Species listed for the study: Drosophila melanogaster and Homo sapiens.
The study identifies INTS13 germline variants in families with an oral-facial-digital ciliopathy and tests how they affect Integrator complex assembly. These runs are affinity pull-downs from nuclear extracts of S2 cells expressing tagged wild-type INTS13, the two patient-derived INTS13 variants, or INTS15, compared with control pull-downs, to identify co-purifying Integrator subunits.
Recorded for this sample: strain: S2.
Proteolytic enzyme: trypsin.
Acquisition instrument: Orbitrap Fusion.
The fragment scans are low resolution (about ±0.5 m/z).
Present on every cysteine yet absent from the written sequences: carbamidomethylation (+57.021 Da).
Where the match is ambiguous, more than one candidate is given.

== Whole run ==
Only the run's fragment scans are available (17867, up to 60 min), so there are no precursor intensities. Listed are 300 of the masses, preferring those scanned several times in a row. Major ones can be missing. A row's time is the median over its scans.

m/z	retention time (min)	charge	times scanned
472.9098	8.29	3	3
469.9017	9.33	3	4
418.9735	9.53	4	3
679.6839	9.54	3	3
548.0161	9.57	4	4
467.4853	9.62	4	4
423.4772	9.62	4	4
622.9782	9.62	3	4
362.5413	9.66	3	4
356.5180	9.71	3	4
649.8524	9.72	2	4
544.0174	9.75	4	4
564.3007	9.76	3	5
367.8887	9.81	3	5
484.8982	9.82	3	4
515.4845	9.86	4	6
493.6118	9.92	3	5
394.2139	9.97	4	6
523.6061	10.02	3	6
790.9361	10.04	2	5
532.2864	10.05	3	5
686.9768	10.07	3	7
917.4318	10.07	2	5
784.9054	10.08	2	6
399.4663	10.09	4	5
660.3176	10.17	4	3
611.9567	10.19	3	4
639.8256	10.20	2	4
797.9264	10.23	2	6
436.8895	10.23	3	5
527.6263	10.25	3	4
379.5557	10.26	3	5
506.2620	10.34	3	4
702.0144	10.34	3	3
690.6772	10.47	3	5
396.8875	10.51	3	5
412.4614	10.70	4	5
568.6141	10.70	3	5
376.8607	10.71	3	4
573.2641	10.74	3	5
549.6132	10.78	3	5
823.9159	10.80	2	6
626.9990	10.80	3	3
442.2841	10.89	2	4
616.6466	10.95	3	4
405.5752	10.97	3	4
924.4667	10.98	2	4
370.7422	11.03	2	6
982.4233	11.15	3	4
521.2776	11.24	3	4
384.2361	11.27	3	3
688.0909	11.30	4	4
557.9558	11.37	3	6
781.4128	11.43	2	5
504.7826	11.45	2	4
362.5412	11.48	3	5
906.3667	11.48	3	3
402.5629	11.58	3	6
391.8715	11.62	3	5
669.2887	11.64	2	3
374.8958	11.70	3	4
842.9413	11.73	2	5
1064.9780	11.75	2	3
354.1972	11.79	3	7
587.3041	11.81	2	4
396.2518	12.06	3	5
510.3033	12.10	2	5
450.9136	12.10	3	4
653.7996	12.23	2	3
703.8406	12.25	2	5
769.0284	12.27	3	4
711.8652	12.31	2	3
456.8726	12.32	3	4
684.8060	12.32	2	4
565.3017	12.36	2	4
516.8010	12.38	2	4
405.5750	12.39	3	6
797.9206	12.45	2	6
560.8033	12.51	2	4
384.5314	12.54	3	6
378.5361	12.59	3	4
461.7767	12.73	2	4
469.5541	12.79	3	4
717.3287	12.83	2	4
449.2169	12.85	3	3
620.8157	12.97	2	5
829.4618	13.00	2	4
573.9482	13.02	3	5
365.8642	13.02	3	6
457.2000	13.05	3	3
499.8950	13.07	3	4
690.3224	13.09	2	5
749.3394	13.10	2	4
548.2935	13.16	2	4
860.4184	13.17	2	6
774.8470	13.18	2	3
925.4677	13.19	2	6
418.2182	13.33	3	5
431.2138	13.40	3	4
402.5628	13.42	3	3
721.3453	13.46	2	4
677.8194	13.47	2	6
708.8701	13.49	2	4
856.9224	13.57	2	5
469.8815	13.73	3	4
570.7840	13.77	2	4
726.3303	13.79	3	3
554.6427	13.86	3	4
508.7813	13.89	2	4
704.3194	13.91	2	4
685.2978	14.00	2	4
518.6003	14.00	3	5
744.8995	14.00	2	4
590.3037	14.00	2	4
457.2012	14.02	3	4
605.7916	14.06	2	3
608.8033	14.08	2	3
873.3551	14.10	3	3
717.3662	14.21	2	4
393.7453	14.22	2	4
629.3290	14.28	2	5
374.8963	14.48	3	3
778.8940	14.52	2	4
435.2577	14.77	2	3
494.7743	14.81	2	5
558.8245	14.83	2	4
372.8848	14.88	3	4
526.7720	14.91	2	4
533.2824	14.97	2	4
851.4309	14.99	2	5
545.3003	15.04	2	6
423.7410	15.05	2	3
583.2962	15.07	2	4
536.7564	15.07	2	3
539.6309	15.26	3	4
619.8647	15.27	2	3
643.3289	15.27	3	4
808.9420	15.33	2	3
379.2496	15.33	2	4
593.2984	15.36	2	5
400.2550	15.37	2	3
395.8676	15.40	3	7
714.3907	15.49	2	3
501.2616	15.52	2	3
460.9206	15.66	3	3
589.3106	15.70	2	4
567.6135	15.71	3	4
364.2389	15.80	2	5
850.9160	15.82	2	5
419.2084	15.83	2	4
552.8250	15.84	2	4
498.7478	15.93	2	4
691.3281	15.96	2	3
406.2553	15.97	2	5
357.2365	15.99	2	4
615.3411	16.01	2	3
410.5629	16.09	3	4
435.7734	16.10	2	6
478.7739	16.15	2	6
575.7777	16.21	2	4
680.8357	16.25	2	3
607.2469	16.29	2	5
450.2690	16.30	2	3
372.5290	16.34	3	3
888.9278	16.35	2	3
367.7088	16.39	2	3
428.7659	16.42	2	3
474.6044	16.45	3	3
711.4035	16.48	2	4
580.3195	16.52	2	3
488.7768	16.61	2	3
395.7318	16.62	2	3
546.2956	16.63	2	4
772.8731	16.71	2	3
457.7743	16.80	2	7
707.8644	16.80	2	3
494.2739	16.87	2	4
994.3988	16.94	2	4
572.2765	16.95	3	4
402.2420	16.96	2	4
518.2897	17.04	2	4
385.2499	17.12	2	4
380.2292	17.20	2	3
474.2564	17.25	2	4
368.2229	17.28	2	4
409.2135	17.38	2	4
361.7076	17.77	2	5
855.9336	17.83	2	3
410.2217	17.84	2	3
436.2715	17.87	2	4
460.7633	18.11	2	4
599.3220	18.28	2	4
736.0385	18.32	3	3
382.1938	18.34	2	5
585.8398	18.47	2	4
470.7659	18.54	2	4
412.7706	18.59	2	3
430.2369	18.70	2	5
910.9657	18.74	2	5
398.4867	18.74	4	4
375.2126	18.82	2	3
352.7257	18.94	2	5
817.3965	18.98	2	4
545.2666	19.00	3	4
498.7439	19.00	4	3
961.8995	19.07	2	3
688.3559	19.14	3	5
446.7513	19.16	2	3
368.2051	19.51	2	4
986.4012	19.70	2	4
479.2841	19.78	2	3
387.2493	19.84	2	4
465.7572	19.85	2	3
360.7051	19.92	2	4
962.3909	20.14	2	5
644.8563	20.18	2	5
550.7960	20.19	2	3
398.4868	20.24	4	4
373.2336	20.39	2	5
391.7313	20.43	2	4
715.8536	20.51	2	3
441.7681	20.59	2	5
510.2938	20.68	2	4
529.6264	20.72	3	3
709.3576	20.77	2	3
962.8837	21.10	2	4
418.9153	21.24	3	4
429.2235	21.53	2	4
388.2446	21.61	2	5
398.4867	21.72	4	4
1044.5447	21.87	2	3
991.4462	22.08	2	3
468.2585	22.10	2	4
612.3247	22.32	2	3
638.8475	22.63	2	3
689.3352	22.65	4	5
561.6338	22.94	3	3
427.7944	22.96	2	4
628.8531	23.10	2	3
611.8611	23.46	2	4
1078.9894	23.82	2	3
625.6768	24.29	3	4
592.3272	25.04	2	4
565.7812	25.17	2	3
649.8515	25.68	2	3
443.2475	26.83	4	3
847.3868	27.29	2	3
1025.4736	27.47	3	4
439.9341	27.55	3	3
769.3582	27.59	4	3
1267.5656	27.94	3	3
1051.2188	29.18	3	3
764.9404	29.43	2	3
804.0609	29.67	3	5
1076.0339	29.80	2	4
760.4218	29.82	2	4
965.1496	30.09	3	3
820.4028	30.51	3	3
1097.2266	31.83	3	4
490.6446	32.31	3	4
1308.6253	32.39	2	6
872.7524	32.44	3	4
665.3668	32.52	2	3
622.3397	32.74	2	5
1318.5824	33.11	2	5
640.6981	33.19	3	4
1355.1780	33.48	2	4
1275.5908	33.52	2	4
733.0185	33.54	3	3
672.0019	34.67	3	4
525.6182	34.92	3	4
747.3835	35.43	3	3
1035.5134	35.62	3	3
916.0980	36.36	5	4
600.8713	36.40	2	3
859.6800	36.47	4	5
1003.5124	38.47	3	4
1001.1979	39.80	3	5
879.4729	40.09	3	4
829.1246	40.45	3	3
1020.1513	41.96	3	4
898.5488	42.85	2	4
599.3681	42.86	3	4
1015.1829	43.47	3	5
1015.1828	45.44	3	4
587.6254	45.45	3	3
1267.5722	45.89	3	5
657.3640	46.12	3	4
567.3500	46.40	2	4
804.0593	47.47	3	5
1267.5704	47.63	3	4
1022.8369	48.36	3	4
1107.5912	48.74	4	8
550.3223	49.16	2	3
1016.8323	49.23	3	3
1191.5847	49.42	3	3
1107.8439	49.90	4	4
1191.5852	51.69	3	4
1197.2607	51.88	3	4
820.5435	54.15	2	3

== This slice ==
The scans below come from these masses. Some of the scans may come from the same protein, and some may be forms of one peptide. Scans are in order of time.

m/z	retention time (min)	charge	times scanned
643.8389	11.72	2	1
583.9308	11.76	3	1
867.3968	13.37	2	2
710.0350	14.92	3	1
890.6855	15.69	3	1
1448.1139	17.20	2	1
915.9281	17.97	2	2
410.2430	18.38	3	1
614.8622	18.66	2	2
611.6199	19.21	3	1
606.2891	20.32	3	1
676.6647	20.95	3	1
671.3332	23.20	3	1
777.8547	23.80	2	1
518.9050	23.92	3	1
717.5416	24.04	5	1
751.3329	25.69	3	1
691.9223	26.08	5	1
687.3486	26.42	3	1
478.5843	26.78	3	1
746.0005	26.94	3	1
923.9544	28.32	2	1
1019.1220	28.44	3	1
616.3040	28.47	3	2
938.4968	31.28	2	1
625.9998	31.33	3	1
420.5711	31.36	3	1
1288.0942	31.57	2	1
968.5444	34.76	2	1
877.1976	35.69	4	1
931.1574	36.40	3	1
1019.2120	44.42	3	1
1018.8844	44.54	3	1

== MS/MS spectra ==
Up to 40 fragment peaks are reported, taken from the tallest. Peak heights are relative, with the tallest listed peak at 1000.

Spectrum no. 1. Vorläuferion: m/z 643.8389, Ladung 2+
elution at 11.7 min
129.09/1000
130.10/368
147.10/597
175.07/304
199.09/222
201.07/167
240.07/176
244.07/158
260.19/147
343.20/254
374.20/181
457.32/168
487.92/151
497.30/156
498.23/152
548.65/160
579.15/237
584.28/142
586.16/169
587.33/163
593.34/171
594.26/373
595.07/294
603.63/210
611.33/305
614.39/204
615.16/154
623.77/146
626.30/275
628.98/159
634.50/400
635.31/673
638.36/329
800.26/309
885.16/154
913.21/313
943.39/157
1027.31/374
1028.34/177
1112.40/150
Proposed peptides:
1. ERAEEQGINLK (confidence 0.98)
Assigned peaks: 129.09 y1-18 | 147.10 y1 | 634.50 precursor-18^2 | 1027.31 b9 | 913.21 b8 | 800.26 b7 | 579.15 y10^2 | 374.20 y3 | 1028.34 b9 M+1 | 260.19 y2

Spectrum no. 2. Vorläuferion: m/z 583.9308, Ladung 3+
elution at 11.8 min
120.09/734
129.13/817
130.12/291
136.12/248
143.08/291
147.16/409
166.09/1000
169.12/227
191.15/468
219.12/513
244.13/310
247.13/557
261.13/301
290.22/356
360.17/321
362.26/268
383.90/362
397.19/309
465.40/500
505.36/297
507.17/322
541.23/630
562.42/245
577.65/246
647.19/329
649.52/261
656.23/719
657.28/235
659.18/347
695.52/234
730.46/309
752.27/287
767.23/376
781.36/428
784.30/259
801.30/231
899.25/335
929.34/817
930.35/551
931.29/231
Proposed peptides:
1. VM[+15.9949]IM[+15.9949]TDQDQDGSHIK (confidence 0.99)
Assigned peaks: 129.13 y1-18 | 656.23 y6 | 541.23 y5 | 247.13 b2 | 219.12 a2 | 147.16 y1 | 899.25 y8 | 507.17 b4 | 360.17 b3 | 397.19 y3 | 505.36 y9-18^2 | 752.27 y13^2 | 362.26 b6^2 | 784.30 y7 | 657.28 y6 M+1 | 695.52 y12^2

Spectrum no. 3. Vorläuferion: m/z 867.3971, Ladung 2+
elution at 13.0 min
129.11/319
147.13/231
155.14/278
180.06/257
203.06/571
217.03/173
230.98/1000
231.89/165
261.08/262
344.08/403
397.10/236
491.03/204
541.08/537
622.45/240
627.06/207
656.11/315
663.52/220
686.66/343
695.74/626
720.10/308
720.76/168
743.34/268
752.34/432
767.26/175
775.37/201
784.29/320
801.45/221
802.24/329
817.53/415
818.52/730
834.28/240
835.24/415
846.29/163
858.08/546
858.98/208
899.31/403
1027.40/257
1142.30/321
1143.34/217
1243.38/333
Against scan 2, this peptide measures about 15.99 Da lighter. Shared peaks include scan 2's y1, y3, y5, y6, y7, y8, y12^2 and y13^2. Moved by the same mass: that scan's b2 to 230.98, b3 to 344.08, b4 to 491.03.
Proposed peptides:
1. VMIM[+15.9949]TDQDQDGSHIK (confidence 0.99)
Assigned peaks: 230.98 b2 | 695.74 y12^2 | 203.06 a2 | 858.08 precursor-18^2 | 541.08 y5 | 752.34 y13^2 | 835.24 b7 | 344.08 b3 | 899.31 y8 | 1243.38 y11 | 1142.30 y10 | 784.29 y7 | 656.11 y6 | 743.34 y13-18^2 | 1027.40 y9 | 622.45 y11^2 | 397.10 y3 | 147.13 y1 | 1143.34 y10 M+1 | 491.03 b4 | 767.26 y7-17

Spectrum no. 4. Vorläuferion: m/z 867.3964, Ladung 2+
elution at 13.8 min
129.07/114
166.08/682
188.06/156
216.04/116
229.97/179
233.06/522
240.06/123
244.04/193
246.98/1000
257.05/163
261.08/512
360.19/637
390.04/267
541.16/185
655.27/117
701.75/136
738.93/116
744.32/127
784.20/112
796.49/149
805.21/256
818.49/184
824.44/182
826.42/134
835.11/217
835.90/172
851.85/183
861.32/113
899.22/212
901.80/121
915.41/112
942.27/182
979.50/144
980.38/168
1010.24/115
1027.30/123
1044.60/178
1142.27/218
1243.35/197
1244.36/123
Same precursor as scan 3. A modification may sit on another residue here, which would move the fragments between the two sites. Shared peaks include that scan's b7, y5, y7, y8, y9, y10 and y11.
Proposed peptides:
1. VM[+15.9949]IMTDQDQDGSHIK (confidence 0.99)
Assigned peaks: 246.98 b2 | 360.19 b3 | 1142.27 y10 | 835.11 b7 | 899.22 y8 | 1243.35 y11 | 541.16 y5 | 744.32 y13^2 | 1244.36 y11 M+1 | 1027.30 y9 | 1010.24 y9-17 | 784.20 y7

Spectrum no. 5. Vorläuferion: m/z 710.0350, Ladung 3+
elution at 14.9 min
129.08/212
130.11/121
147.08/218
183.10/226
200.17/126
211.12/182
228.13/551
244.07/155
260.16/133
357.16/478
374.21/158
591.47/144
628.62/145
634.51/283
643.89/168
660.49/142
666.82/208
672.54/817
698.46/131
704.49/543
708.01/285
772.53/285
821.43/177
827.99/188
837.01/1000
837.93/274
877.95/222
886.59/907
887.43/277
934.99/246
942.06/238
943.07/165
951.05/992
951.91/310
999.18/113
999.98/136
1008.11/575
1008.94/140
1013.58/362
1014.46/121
Compared with scan 1, this peptide measures about 841.42 Da heavier. The peaks in common include that scan's y1, y2 and y3.
Proposed peptides:
1. LNEVEEKERAEEQGINLK (confidence 0.99)
Assigned peaks: 837.01 y14^2 | 951.05 y16^2 | 886.59 y15^2 | 672.54 y6 | 1008.11 y17^2 | 228.13 b2 | 357.16 b3 | 708.01 y12^2 | 772.53 y13^2 | 634.51 y16^3 | 934.99 b16^2 | 942.06 y16-18^2 | 147.08 y1 | 129.08 y1-18 | 827.99 y14-18^2 | 211.12 b2-17 | 821.43 b14^2 | 643.89 y11^2 | 374.21 y3 | 244.07 y4^2 | 260.16 y2 | 200.17 a2 | 999.18 y17-18^2

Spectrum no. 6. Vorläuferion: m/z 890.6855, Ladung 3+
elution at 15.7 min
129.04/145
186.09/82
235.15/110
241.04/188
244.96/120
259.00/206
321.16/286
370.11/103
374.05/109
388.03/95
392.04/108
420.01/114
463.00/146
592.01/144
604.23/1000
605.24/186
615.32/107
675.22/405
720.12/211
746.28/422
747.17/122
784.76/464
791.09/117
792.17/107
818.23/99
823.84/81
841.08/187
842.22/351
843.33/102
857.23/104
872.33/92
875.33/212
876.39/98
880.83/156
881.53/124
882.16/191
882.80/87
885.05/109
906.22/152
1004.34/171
Proposed peptides:
1. M[+15.9949]EDAEQADEEDEEEEEAAPSVSSK (confidence 0.99)
Assigned peaks: 604.23 y6 | 746.28 y8 | 675.22 y7 | 321.16 y3 | 875.33 y9 | 720.12 b6 | 259.00 b2-18 | 605.24 y6 M+1 | 1004.34 y10 | 906.22 b8 | 463.00 b4 | 129.04 y1-18 | 592.01 b5 | 747.17 y8 M+1 | 791.09 b7 | 420.01 y4 | 374.05 b3-18 or y8^2 | 392.04 b3 | 818.23 y15^2 | 876.39 y9 M+1 | 882.80 y16^2

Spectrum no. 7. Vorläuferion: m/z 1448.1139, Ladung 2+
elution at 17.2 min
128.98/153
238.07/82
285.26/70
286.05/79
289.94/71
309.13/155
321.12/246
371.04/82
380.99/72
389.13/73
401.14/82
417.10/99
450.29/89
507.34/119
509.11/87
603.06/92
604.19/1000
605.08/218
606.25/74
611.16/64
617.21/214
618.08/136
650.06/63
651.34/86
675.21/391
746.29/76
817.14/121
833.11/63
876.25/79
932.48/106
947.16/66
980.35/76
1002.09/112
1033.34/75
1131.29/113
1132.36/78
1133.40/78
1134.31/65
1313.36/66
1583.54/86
Compared with scan 6, the neutral mass is about 225.18 Da heavier. The peaks in common include that scan's y3, y6, y7 and y8. Moved by the same mass: scan 6's b3 to 617.21 (b5 here), b5 to 817.14 (b7 here), b8 to 1131.29 (b10 here).
Proposed peptides:
1. IKMEDAEQADEEDEEEEEAAPSVSSK (confidence 0.90)
Assigned peaks: 604.19 y6 | 675.21 y7 | 321.12 y3 | 605.08 y6 M+1 | 617.21 b5 | 128.98 y1-18 | 817.14 b7 | 507.34 y5 | 1131.29 b10 | 1132.36 b10 M+1 | 746.29 y8

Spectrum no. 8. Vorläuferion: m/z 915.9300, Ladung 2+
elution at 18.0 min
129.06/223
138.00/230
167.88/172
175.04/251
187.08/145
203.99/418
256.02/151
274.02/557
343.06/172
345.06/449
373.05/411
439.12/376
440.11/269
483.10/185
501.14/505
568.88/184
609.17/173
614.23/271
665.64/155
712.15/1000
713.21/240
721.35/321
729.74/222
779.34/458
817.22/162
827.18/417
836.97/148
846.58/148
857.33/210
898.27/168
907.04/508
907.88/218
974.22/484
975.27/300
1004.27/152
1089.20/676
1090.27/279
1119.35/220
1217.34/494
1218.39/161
Proposed peptides:
1. ASDVQIKDFN[+0.9840]GTDYTR (confidence 0.95)
Assigned peaks: 712.15 y6 | 1089.20 y9 | 274.02 b3 | 907.04 precursor-18^2 | 501.14 b5 | 1217.34 y10 | 974.22 y8 | 779.34 y13^2 | 345.06 a4 | 827.18 y7 | 373.05 b4 | 439.12 y3 | 975.27 y8 M+1 | 1090.27 y9 M+1 | 614.23 b6 | 175.04 y1 | 713.21 y6 M+1 | 729.74 y12^2 | 1119.35 b10 | 857.33 b8 | 483.10 b5-18 | 609.17 y10^2 | 1218.39 y10 M+1 | 665.64 y11^2 | 1004.27 b9 | 256.02 b3-18 | 836.97 y14^2

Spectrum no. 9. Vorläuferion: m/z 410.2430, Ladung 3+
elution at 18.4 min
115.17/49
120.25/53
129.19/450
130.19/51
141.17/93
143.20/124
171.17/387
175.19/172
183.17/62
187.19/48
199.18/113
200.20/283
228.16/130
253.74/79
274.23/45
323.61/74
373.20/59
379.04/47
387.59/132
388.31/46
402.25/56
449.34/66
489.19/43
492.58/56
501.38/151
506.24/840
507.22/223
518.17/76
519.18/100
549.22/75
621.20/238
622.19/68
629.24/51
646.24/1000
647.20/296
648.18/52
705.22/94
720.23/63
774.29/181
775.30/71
Proposed peptides:
1. GGINIKPFQVR (confidence 0.99)
Assigned peaks: 646.24 y5 | 647.20 y5 M+1 | 200.20 a3 | 774.29 y6 | 175.19 y1 | 501.38 y8^2 | 387.59 y6^2 | 228.16 b5^2 or b3 | 519.18 b10-17^2 or b10-18^2 | 549.22 y4 | 323.61 y5^2 | 775.30 y6 M+1 | 402.25 y3 | 629.24 y5-17 | 274.23 y2

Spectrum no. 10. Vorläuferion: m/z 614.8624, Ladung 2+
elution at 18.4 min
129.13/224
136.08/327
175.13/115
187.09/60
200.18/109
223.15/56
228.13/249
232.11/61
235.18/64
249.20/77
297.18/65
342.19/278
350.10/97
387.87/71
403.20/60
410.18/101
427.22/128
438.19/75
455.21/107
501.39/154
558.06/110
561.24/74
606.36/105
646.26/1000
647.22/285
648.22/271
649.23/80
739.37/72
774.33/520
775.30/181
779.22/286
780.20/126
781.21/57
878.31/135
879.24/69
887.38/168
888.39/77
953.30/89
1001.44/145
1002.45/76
Same neutral mass as scan 9, in a different charge state and at about the same time. The peaks in common include scan 9's y1, y5, y6, y6^2 and y8^2.
Proposed peptides:
1. GGINIKPFQVR (confidence 0.99)
Assigned peaks: 646.26 y5 | 774.33 y6 | 647.22 y5 M+1 | 342.19 b4 | 228.13 b3 | 775.30 y6 M+1 | 887.38 y7 | 501.39 y8^2 | 1001.44 y8 | 427.22 a5 | 175.13 y1 | 558.06 y9^2 | 200.18 a3 | 455.21 b5 | 888.39 y7 M+1 | 1002.45 y8 M+1 | 438.19 b5-17 | 387.87 y6^2

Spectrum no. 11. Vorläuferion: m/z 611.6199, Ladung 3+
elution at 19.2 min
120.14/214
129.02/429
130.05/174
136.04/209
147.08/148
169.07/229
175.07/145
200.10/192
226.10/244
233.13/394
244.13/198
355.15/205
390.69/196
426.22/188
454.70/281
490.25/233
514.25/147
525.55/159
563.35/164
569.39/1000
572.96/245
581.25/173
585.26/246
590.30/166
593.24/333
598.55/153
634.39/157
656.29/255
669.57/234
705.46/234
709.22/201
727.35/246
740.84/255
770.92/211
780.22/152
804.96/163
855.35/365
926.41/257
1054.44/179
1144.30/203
Proposed peptides:
1. MINGQEPSVM[+15.9949]HPWYK (confidence 0.65)
2. M[+15.9949]INGQEPSVMHPWYK (confidence 0.20)
Too few site-determining ions to place the modification firmly.
Assigned peaks (top candidate): 129.02 y1-18 | 593.24 y4 | 656.29 b6-17 | 669.57 b12^2 | 136.04 immonium Y | 709.22 y11^2 | 581.25 y9^2 | 147.08 y1

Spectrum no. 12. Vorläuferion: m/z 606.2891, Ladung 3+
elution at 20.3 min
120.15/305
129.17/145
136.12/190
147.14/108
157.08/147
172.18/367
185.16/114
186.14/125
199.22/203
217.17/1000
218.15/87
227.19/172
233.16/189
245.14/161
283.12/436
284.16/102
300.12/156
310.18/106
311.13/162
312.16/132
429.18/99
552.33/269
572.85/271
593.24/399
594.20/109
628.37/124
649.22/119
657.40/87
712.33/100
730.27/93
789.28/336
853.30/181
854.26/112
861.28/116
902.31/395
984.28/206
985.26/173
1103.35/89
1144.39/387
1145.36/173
Proposed peptides:
1. MINGQEPSVMHPWYK (confidence 0.99)
Assigned peaks: 217.17 a2 | 593.24 y4 | 1144.39 y9 | 572.85 y9^2 | 136.12 immonium Y | 1145.36 y9 M+1 | 227.19 b2-18 | 245.14 b2 | 129.17 y1-18 | 628.37 y10-18^2 | 861.28 y6 | 594.20 y4 M+1 | 147.14 y1 | 310.18 y2 | 712.33 y5-18 | 429.18 b8^2 | 730.27 y5

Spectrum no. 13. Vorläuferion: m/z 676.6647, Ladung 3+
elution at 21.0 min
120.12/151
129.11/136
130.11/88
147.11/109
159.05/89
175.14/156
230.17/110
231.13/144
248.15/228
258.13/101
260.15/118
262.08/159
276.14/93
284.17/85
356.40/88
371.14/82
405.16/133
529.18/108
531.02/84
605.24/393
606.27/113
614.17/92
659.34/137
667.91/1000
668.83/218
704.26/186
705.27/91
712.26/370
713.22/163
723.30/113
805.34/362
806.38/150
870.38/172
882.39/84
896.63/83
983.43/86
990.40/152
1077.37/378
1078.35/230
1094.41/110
Proposed peptides:
1. NM[+15.9949]VSVWNNGQGIPVTMHK (confidence 0.90)
Assigned peaks: 712.26 y6 | 713.22 y6 M+1 | 262.08 b2 | 129.11 y1-18 | 147.11 y1 | 529.18 b5-18 | 159.05 immonium W | 284.17 y2 | 882.39 y8

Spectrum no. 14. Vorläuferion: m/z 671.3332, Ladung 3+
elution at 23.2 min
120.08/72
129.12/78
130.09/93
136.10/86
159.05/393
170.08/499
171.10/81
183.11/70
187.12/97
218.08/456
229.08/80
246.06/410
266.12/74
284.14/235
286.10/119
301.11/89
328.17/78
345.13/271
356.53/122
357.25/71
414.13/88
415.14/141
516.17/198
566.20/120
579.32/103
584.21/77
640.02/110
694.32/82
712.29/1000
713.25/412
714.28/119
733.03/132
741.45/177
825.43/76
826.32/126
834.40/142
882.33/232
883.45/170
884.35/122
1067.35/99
Relative to scan 13, the neutral mass is about 15.99 Da lighter. The peaks in common include scan 13's y2, y6 and y8. Moved by the same mass: scan 13's b2 to 246.06.
Proposed peptides:
1. NMVSVWNNGQGIPVTMHK (confidence 0.99)
Assigned peaks: 712.29 y6 | 218.08 a2 | 713.25 y6 M+1 | 246.06 b2 | 159.05 immonium W | 345.13 b3 | 284.14 y2 | 882.33 y8 | 516.17 y4 | 741.45 y13^2 | 834.40 y15^2 | 415.14 y3 | 356.53 y10^3 or y6^2 | 566.20 b10^2 | 1067.35 y10 | 130.09 y1-17 | 414.13 b4-18 | 694.32 y6-18 | 229.08 b2-17 | 129.12 y1-18 | 328.17 b3-17 | 825.43 y7

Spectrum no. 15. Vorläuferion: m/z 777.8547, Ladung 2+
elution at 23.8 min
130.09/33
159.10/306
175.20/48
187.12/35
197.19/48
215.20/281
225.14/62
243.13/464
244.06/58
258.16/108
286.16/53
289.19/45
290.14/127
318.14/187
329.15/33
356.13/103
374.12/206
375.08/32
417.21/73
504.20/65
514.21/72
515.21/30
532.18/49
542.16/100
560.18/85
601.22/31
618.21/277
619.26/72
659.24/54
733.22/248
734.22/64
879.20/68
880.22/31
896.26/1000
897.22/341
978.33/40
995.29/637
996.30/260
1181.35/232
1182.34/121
Proposed peptides:
1. ELMWVYDNSQNR (confidence 0.99)
Assigned peaks: 896.26 y7 | 995.29 y8 | 243.13 b2 | 897.22 y7 M+1 | 159.10 immonium W | 215.20 a2 | 618.21 y5 | 996.30 y8 M+1 | 733.22 y6 | 1181.35 y9 | 374.12 b3 | 1182.34 y9 M+1 | 356.13 b3-18 | 542.16 b4-18 | 560.18 b4 | 417.21 y3 | 619.26 y5 M+1 | 879.20 y7-17 | 504.20 y4 | 734.22 y6 M+1 | 225.14 b2-18 | 659.24 b5 | 532.18 a4 | 175.20 y1 | 289.19 y2 | 978.33 y8-17 | 375.08 b3 M+1 | 601.22 y5-17 | 880.22 y7-17 M+1

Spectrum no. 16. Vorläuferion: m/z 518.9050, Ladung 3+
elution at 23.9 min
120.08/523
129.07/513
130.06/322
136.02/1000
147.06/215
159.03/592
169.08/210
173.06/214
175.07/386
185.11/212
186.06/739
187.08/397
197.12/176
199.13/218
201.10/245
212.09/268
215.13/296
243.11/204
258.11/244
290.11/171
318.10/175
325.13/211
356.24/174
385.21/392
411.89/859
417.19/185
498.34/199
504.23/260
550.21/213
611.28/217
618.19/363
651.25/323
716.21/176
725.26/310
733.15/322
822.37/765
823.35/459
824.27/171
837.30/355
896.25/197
The same neutral mass as scan 15, in a different charge state and at about the same time. Shared peaks include that scan's b2, y1, y3, y4, y5, y6 and y7.
Proposed peptides:
1. ELMWVYDNSQNR (confidence 0.99)
Assigned peaks: 136.02 immonium Y | 411.89 b6^2 | 822.37 b6 | 159.03 immonium W | 823.35 b6 M+1 | 175.07 y1 | 618.19 y5 | 733.15 y6 | 215.13 a2 | 504.23 y4 | 243.11 b2 | 498.34 y8^2 | 896.25 y7 | 417.19 y3 | 716.21 y6-17

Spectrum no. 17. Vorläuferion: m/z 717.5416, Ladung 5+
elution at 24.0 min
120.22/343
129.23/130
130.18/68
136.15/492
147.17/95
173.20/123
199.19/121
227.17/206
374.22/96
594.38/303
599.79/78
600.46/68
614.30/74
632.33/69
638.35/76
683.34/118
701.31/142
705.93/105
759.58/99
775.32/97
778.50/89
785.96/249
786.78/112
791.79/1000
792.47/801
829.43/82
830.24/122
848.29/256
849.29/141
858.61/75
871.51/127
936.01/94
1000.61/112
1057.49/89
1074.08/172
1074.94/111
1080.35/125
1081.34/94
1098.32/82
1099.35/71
Proposed peptides:
1. KNEELSFYSLPEFEEWKNDTANHHTYNIK (confidence 0.99)
Assigned peaks: 791.79 y19^3 | 136.15 immonium Y | 120.22 immonium F | 848.29 b7 | 1074.08 y17^2 | 701.31 b6 | 849.29 b7 M+1 | 871.51 y14^2 | 1080.35 b9-18 or y9-17 | 683.34 b6-18 | 1000.61 y16^2 | 759.58 y18^3 | 775.32 y6 | 374.22 y3 | 147.17 y1 | 936.01 y15^2 | 778.50 y13^2 | 1098.32 b9 | 829.43 y20^3 | 599.79 y10^2 | 638.35 y5 | 858.61 y21^3 | 614.30 b5 | 1099.35 b9 M+1

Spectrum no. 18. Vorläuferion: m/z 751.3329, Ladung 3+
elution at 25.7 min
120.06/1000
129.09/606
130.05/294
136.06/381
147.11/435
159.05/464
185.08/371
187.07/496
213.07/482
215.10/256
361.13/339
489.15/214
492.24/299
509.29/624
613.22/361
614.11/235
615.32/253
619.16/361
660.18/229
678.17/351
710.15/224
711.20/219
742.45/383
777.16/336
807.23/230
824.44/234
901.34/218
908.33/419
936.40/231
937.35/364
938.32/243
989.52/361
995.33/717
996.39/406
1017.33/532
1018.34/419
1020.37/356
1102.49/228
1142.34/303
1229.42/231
Proposed peptides:
1. SM[+15.9949]GGGAGAGDVFPDPDGEPVEFK (confidence 0.90)
Assigned peaks: 120.06 immonium F | 509.29 y9^2 | 129.09 y1-18 | 1017.33 y9 | 147.11 y1 | 1018.34 y9 M+1 | 619.16 y5 | 777.16 b10 | 615.32 y11^2 | 824.44 y15^2 | 1229.42 y11 | 1102.49 b13-18

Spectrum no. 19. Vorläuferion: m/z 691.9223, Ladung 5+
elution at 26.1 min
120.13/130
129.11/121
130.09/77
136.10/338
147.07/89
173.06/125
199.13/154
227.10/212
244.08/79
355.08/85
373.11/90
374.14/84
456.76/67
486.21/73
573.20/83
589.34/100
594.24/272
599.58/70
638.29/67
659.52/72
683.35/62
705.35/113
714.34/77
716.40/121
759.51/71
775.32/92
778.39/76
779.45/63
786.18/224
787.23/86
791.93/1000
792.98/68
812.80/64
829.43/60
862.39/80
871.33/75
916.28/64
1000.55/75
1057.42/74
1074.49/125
Against scan 17, this peptide measures about 128.10 Da lighter. Shared peaks include scan 17's y6, y13^2, y14^2, y16^2, y17^2, y18^3, y19^3 and y20^3. Shifted by that mass: scan 17's b5 to 486.21 (b4 here), b6 to 573.20 (b5 here).
Proposed peptides:
1. NEELSFYSLPEFEEWKNDTANHHTYNIK (confidence 0.99)
Assigned peaks: 791.93 y19^3 | 136.10 immonium Y | 227.10 b2-17 | 120.13 immonium F | 1074.49 y17^2 | 716.40 y17^3 | 129.11 y1-18 | 775.32 y6 | 373.11 b3 | 147.07 y1 | 355.08 b3-18 | 573.20 b5 | 862.39 y14-18^2 | 244.08 b2 | 714.34 y12^2 | 778.39 y13^2 | 871.33 y14^2 | 1000.55 y16^2 | 486.21 b4 | 759.51 y18^3 | 456.76 y7^2 | 638.29 y5 | 829.43 y20^3

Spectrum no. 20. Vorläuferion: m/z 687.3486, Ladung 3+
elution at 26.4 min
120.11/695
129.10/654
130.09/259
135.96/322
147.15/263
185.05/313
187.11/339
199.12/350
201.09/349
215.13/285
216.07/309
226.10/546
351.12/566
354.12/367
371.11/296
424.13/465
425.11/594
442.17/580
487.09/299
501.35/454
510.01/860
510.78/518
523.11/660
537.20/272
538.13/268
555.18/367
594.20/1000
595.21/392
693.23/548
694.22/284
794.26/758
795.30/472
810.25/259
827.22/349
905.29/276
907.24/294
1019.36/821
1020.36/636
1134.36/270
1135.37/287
Proposed peptides:
1. QLEAISQGVDPQTVAGDFGK (confidence 0.99)
Assigned peaks: 594.20 y6 | 510.01 y10^2 | 1019.36 y10 | 794.26 y8 | 120.11 immonium F | 523.11 y5 | 1020.36 y10 M+1 | 425.11 b4-17 | 442.17 b4 | 351.12 y3 | 693.23 y7 | 795.30 y8 M+1 | 424.13 b4-18 | 595.21 y6 M+1 | 555.18 b5 | 827.22 b8 | 371.11 b3 | 694.22 y7 M+1 | 905.29 y9-17 | 537.20 b5-18 | 1134.36 y11 | 147.15 y1 | 810.25 b8-17 or y16^2

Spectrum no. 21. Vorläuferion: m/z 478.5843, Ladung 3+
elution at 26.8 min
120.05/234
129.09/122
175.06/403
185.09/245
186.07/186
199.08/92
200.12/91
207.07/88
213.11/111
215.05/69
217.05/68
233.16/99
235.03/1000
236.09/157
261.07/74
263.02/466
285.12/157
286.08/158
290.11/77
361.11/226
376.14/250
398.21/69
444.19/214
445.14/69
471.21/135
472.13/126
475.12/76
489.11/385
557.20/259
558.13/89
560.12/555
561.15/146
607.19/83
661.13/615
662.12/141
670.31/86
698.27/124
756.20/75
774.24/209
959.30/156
Proposed peptides:
1. DFLVGQLTAQADR (confidence 0.99)
Assigned peaks: 235.03 a2 | 661.13 y6 | 560.12 y5 | 263.02 b2 | 175.06 y1 | 489.11 y4 | 376.14 b3 | 120.05 immonium F | 361.11 y3 | 774.24 y7 | 959.30 y9 | 561.15 y5 M+1 | 662.12 y6 M+1 | 471.21 y4-18 or y9-18^2 | 290.11 y2 | 475.12 b4

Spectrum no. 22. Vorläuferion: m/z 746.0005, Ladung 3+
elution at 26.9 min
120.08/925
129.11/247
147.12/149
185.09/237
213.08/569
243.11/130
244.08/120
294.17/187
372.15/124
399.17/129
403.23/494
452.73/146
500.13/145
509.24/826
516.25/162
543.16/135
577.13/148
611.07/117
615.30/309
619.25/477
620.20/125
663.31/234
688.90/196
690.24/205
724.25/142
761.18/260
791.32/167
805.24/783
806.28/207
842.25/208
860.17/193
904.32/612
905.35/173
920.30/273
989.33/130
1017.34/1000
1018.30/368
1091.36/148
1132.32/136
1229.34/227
Compared with scan 18, the neutral mass is about 16.00 Da lighter. The peaks in common include scan 18's y1, y5, y9, y9^2, y11 and y11^2. Moved by the same mass: scan 18's b10 to 761.18.
Proposed peptides:
1. SMGGGAGAGDVFPDPDGEPVEFK (confidence 0.90)
Assigned peaks: 1017.34 y9 | 120.08 immonium F | 509.24 y9^2 | 805.24 y7 | 403.23 y7^2 | 619.25 y5 | 1018.30 y9 M+1 | 615.30 y11^2 | 920.30 y8 | 761.18 b10 | 1229.34 y11 | 842.25 b11-18 | 806.28 y7 M+1 | 688.90 y12^2 | 860.17 b11 or y16^2 | 294.17 y2 | 147.12 y1 | 500.13 b7-18 or y9-18^2 | 1132.32 y10 | 989.33 b12-18 | 620.20 y5 M+1

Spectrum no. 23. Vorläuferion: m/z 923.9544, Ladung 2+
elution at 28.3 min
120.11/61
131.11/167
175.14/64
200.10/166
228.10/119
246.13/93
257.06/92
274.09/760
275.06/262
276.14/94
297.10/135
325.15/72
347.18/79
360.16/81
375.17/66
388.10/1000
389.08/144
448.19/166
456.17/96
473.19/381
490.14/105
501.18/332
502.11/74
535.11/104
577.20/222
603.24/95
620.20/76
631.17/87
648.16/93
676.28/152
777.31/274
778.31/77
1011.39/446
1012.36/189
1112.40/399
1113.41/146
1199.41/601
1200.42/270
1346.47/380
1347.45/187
Proposed peptides:
1. LCNIFSTSFTVETATR (confidence 0.99)
Assigned peaks: 388.10 b3 | 274.09 b2 | 1199.41 y11 | 1011.39 y9 | 1112.40 y10 | 473.19 a4 | 1346.47 y12 | 501.18 b4 | 777.31 y7 | 1200.42 y11 M+1 | 577.20 y5 | 1012.36 y9 M+1 | 1347.45 y12 M+1 | 448.19 y4 | 676.28 y6 | 1113.41 y10 M+1 | 389.08 b3 M+1 | 648.16 b5 | 246.13 a2 | 257.06 b2-17 | 631.17 b5-17 | 360.16 a3 | 347.18 y3 | 620.20 a5 | 502.11 b4 M+1 | 175.14 y1 | 120.11 immonium F

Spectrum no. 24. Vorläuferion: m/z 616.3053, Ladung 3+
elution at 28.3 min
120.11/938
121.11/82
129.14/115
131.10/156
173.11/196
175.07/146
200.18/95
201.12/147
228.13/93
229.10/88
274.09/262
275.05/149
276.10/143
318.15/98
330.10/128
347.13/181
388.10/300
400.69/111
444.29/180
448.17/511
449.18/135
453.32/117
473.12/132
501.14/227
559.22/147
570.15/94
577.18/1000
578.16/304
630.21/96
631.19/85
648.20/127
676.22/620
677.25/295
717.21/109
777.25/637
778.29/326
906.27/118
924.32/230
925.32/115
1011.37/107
The same neutral mass as scan 23, at another charge and at about the same time. The peaks in common include that scan's b5, y1, y3, y4, y5, y6, y7 and y9.
Proposed peptides:
1. LCNIFSTSFTVETATR (confidence 0.99)
Assigned peaks: 577.18 y5 | 120.11 immonium F | 777.25 y7 | 676.22 y6 | 448.17 y4 | 778.29 y7 M+1 | 578.16 y5 M+1 | 388.10 b3 | 677.25 y6 M+1 | 274.09 b2 | 924.32 y8 | 501.14 b4 | 347.13 y3 | 559.22 y5-18 | 175.07 y1 | 276.10 y2 | 449.18 y4 M+1 | 473.12 a4 | 330.10 y3-17 | 648.20 b5 | 453.32 b8-18^2 | 925.32 y8 M+1 | 717.21 b6-18 | 1011.37 y9 | 630.21 b5-18

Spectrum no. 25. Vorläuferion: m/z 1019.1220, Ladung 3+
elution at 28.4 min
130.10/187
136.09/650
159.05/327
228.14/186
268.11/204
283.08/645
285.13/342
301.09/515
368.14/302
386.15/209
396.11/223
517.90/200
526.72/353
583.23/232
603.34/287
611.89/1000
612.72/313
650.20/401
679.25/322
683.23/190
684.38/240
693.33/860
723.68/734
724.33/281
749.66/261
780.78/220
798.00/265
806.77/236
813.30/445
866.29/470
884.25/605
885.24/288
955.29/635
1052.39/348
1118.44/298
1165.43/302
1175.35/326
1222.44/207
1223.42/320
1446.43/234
Proposed peptides:
1. EGNLYDIQNMYENTFPQISDHHFDK (confidence 0.60)
2. something unlisted (confidence 0.40)
Assigned peaks: 136.09 immonium Y | 283.08 b3-18 | 301.09 b3 | 159.05 a2 | 1223.42 y10 | 798.00 y6 | 1446.43 b24-18^2 or b24-17^2 | 396.11 b4-18 | 386.15 a4 | 683.23 y5 | 130.10 y1-17

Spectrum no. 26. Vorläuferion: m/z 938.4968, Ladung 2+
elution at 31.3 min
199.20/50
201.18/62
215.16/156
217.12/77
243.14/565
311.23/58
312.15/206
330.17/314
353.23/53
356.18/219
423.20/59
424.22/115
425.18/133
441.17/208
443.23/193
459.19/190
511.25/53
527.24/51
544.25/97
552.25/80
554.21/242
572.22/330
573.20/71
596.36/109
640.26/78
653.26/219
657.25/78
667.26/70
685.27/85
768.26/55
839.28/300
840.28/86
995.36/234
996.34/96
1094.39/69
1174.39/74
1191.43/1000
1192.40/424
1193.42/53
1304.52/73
Proposed peptides:
1. LEISELPVGVWTQNYK (confidence 0.99)
Assigned peaks: 1191.43 y10 | 243.14 b2 | 1192.40 y10 M+1 | 572.22 b5 | 839.28 y6 | 554.21 b5-18 | 995.36 y8 | 356.18 b3 | 653.26 y5 | 443.23 b4 | 215.16 a2 | 425.18 b4-18 | 424.22 y3 | 596.36 y10^2 | 544.25 a5 | 996.34 y8 M+1 | 840.28 y6 M+1 | 685.27 b6 | 552.25 y4 | 657.25 a6 | 1174.39 y10-17 | 1304.52 y11 | 573.20 b5 M+1 | 667.26 b6-18 | 1094.39 y9

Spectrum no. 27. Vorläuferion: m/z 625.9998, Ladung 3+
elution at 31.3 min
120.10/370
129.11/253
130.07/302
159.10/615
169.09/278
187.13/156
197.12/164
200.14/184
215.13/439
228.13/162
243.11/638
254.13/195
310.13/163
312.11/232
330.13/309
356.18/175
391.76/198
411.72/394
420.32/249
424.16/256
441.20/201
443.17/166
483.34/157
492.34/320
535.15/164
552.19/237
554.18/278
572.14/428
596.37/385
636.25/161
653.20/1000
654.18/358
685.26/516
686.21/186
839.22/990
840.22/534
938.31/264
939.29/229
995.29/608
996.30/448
Same neutral mass as scan 26, in a different charge state and at about the same time. Shared peaks include that scan's b5, b6, y3, y4, y5, y6, y8 and y10^2.
Proposed peptides:
1. LEISELPVGVWTQNYK (confidence 0.99)
Assigned peaks: 653.20 y5 | 839.22 y6 | 243.11 b2 | 159.10 immonium W | 995.29 y8 | 840.22 y6 M+1 | 685.26 b6 | 996.30 y8 M+1 | 215.13 a2 | 572.14 b5 | 596.37 y10^2 | 654.18 y5 M+1 | 554.18 b5-18 | 938.31 y7 | 424.16 y3 | 420.32 y6^2 | 552.19 y4 | 441.20 b8^2 | 391.76 b7^2 | 686.21 b6 M+1 | 356.18 b3 | 443.17 b4 | 535.15 y4-17 | 310.13 y2 | 636.25 y5-17

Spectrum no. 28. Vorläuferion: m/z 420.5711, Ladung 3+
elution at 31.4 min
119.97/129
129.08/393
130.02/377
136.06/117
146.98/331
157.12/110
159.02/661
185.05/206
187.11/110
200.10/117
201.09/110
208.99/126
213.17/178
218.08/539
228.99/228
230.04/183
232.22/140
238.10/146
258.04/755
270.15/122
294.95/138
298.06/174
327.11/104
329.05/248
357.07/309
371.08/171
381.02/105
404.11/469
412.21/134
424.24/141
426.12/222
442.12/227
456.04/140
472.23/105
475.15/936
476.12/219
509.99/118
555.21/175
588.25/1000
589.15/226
Proposed peptides:
1. SGIVESVLAWAK (confidence 0.99)
Assigned peaks: 588.25 y5 | 475.15 y4 | 258.04 b3 | 159.02 immonium W | 218.08 y2 | 404.11 y3 | 129.08 y1-18 | 146.98 y1 | 357.07 b4 | 589.15 y5 M+1 | 476.12 y4 M+1 | 555.21 b6-18 | 238.10 y4^2

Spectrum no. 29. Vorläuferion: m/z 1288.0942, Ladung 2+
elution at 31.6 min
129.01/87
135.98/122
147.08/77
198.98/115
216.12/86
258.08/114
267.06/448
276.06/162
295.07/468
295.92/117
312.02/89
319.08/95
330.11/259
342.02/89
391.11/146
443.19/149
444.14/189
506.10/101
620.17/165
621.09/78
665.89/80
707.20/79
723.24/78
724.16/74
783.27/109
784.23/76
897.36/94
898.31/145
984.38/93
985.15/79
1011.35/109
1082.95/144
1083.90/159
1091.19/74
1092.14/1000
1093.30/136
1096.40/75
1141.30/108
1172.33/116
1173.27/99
Proposed peptides:
1. MYVPTMIFGHLLTSSNYNDDEK (confidence 0.99)
Assigned peaks: 295.07 b2 | 267.06 a2 | 620.17 y5 | 276.06 y2 | 391.11 y3 | 135.98 immonium Y | 1172.33 y10 | 258.08 y2-18 | 783.27 y6 | 506.10 y4 | 1173.27 y10 M+1 | 897.36 y7 | 984.38 y8 | 129.01 y1-18 | 621.09 y5 M+1 | 723.24 b6 | 147.08 y1

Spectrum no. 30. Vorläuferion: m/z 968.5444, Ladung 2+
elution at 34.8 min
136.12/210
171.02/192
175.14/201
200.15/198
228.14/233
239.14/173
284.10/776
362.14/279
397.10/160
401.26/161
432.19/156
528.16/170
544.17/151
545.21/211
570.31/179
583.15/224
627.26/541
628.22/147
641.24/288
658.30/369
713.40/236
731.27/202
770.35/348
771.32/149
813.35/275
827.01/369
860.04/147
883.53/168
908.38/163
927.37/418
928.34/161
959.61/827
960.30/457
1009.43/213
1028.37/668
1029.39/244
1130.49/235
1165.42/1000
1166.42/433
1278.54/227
Proposed peptides:
1. GLLINFIHTNWPELLR (confidence 0.99)
Assigned peaks: 1165.42 y9 | 959.61 precursor-18^2 | 284.10 b3 | 1028.37 y8 | 627.26 y5 | 960.30 precursor-17^2 | 1166.42 y9 M+1 | 927.37 y7 | 658.30 b6 | 827.01 y13^2 | 770.35 y12^2 | 641.24 b6-17 | 813.35 y6 | 1029.39 y8 M+1 | 713.40 y11^2 | 1278.54 y10 | 583.15 y9^2 | 1009.43 b9 | 175.14 y1 | 171.02 b2 | 883.53 y14^2 | 908.38 b8 | 928.34 y7 M+1 | 401.26 y3 | 397.10 b4 | 771.32 b7 | 628.22 y5 M+1

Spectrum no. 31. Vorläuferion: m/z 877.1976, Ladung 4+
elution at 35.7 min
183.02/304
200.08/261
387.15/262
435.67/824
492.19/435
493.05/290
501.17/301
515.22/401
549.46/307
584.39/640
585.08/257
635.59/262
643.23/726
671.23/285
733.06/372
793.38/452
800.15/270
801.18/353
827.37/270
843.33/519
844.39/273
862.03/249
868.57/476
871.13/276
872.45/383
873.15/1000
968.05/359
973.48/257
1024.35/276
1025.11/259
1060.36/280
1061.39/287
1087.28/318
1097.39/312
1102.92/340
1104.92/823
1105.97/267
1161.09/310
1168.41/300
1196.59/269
Proposed peptides:
1. QAEQMYHLLAICLVLHPQCIDESIQQVLR (confidence 0.99)
Assigned peaks: 1104.92 y18^2 | 643.23 y5 | 843.33 y7 | 793.38 y13^2 | 515.22 y4 | 968.05 y16^2 | 1102.92 y27^3 | 1087.28 y9 | 1161.09 y19^2 | 501.17 b8^2 | 871.13 b7-17 | 1024.35 y17^2 | 844.39 y7 M+1 | 827.37 b14-17^2 or b14-18^2 | 1196.59 y20^2 | 387.15 y3 | 200.08 b2 | 973.48 y24^3 or a8 | 862.03 y14^2

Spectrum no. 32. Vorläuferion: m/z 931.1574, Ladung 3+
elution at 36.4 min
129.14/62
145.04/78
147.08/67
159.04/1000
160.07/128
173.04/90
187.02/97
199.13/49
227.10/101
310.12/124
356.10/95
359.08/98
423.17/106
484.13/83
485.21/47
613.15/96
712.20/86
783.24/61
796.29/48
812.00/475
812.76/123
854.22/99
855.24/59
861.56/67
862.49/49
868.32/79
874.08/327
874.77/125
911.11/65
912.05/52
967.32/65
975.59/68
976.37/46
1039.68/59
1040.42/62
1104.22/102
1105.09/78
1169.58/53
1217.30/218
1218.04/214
Proposed peptides:
1. TAWPEEQEVAAIVDNDKVFLILYK (confidence 0.90)
Assigned peaks: 159.04 immonium W | 812.00 y21^3 | 874.08 y22^3 | 1217.30 y21^2 | 310.12 y2 | 423.17 y3 | 1104.22 y19^2 | 359.08 b3 | 173.04 b2 | 145.04 a2 | 975.59 y17^2 | 147.08 y1 | 861.56 y15^2 | 911.11 y16^2 | 129.14 y1-18 | 1039.68 y18^2

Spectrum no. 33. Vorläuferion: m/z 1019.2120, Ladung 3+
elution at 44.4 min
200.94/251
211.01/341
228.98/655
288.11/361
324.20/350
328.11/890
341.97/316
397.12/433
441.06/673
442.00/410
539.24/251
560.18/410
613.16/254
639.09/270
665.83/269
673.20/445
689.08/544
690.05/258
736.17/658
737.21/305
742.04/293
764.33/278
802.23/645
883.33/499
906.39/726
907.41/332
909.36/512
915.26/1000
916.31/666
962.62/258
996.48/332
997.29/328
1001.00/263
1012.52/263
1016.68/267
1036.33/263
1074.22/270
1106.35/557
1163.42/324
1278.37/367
Proposed peptides:
1. IEPLWYLPIIPMVLVN[+0.9840]GAEGIGTGWSTK (confidence 0.80)
2. something unlisted (confidence 0.20)
Assigned peaks: 915.26 b7 | 906.39 y9 | 916.31 b7 M+1 | 736.17 y7 | 802.23 b6 | 1106.35 y11 | 689.08 y14^2 | 909.36 y18^2 | 1278.37 y13 | 907.41 y9 M+1 | 1163.42 y12 | 737.21 y7 M+1 | 639.09 b5 | 1012.52 b8

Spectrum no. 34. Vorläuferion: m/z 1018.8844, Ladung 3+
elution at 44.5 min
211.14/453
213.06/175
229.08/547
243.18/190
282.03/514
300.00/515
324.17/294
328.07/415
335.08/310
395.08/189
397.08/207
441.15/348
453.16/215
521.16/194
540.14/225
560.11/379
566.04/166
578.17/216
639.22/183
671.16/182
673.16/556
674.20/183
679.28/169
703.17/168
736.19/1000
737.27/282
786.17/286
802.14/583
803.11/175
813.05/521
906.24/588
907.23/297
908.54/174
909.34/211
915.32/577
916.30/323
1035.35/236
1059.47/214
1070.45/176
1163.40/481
Proposed peptides:
1. IEPLWYLPIIPMVLVNGAEGIGTGWSTK (confidence 0.99)
Assigned peaks: 736.19 y7 | 906.24 y9 | 802.14 b6 | 915.32 b7 | 1163.40 y12 | 560.11 y5-18 | 916.30 b7 M+1 | 335.08 y3 | 907.23 y9 M+1 | 737.27 y7 M+1 | 1035.35 y10 | 578.17 y5 | 453.16 b4 | 909.34 y18^2 | 521.16 y4 | 639.22 b5 | 1070.45 y21^2 | 803.11 b6 M+1 | 679.28 y6

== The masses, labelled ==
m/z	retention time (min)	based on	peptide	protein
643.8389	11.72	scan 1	ERAEEQGINLK	Top2
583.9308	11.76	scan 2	VM[+15.9949]IM[+15.9949]TDQDQDGSHIK	Top2
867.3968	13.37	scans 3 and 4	VMIM[+15.9949]TDQDQDGSHIK	Top2
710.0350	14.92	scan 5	LNEVEEKERAEEQGINLK	Top2
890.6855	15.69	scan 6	M[+15.9949]EDAEQADEEDEEEEEAAPSVSSK	Top2
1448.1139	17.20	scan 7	IKMEDAEQADEEDEEEEEAAPSVSSK	Top2
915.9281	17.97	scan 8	ASDVQIKDFN[+0.9840]GTDYTR	Top2
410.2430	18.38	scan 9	GGINIKPFQVR	Top2
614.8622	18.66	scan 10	GGINIKPFQVR	Top2
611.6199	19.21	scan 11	MINGQEPSVM[+15.9949]HPWYK (site uncertain)	Top2
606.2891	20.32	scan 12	MINGQEPSVMHPWYK	Top2
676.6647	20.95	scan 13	NM[+15.9949]VSVWNNGQGIPVTMHK	Top2
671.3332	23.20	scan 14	NMVSVWNNGQGIPVTMHK	Top2
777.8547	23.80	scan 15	ELMWVYDNSQNR	Top2
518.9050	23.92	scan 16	ELMWVYDNSQNR	Top2
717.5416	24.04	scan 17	KNEELSFYSLPEFEEWKNDTANHHTYNIK	Top2
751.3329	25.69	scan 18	SM[+15.9949]GGGAGAGDVFPDPDGEPVEFK	Top2
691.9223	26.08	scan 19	NEELSFYSLPEFEEWKNDTANHHTYNIK	Top2
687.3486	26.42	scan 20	QLEAISQGVDPQTVAGDFGK	eIF3l
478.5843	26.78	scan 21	DFLVGQLTAQADR	Top2
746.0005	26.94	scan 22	SMGGGAGAGDVFPDPDGEPVEFK	Top2
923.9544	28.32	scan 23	LCNIFSTSFTVETATR	Top2
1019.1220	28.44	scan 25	EGNLYDIQNMYENTFPQISDHHFDK (uncertain)	eIF3l, if the peptide is right
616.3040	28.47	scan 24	LCNIFSTSFTVETATR	Top2
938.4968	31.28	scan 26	LEISELPVGVWTQNYK	Top2
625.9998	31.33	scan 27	LEISELPVGVWTQNYK	Top2
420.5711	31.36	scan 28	SGIVESVLAWAK	Top2
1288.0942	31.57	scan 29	MYVPTMIFGHLLTSSNYNDDEK	Top2
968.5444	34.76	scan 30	GLLINFIHTNWPELLR	Top2
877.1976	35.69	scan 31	QAEQMYHLLAICLVLHPQCIDESIQQVLR	eIF3l
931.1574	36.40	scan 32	TAWPEEQEVAAIVDNDKVFLILYK	eIF3l
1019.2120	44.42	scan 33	IEPLWYLPIIPMVLVN[+0.9840]GAEGIGTGWSTK (uncertain)	Top2, if the peptide is right
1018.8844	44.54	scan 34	IEPLWYLPIIPMVLVNGAEGIGTGWSTK	Top2

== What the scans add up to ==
- Scans 1, 2, 3, 4, 5, 6, 7, 8, 9, 10, 11, 12, 13, 14, 15, 16, 17, 18, 19, 21, 22, 23, 24, 26, 27, 28, 29, 30 and 34: 20 peptides of DNA topoisomerase 2 (Top2, P15348). These scans cover residues 39-50, 95-112, 116-137, 150-165, 182-197, 328-338, 386-397, 516-546, 563-591, 816-843, 859-873, 901-916, 1017-1029, 1076-1101, 1176-1193 and 1213-1235 of its 1447 residues. Scan 33 may belong here too.
- Scans 20, 31 and 32: 3 peptides of Eukaryotic translation initiation factor 3 subunit L (eIF3l, Q9VTU4). These scans cover residues 80-103, 214-233 and 334-362 of its 539 residues. Scan 25 may belong here too.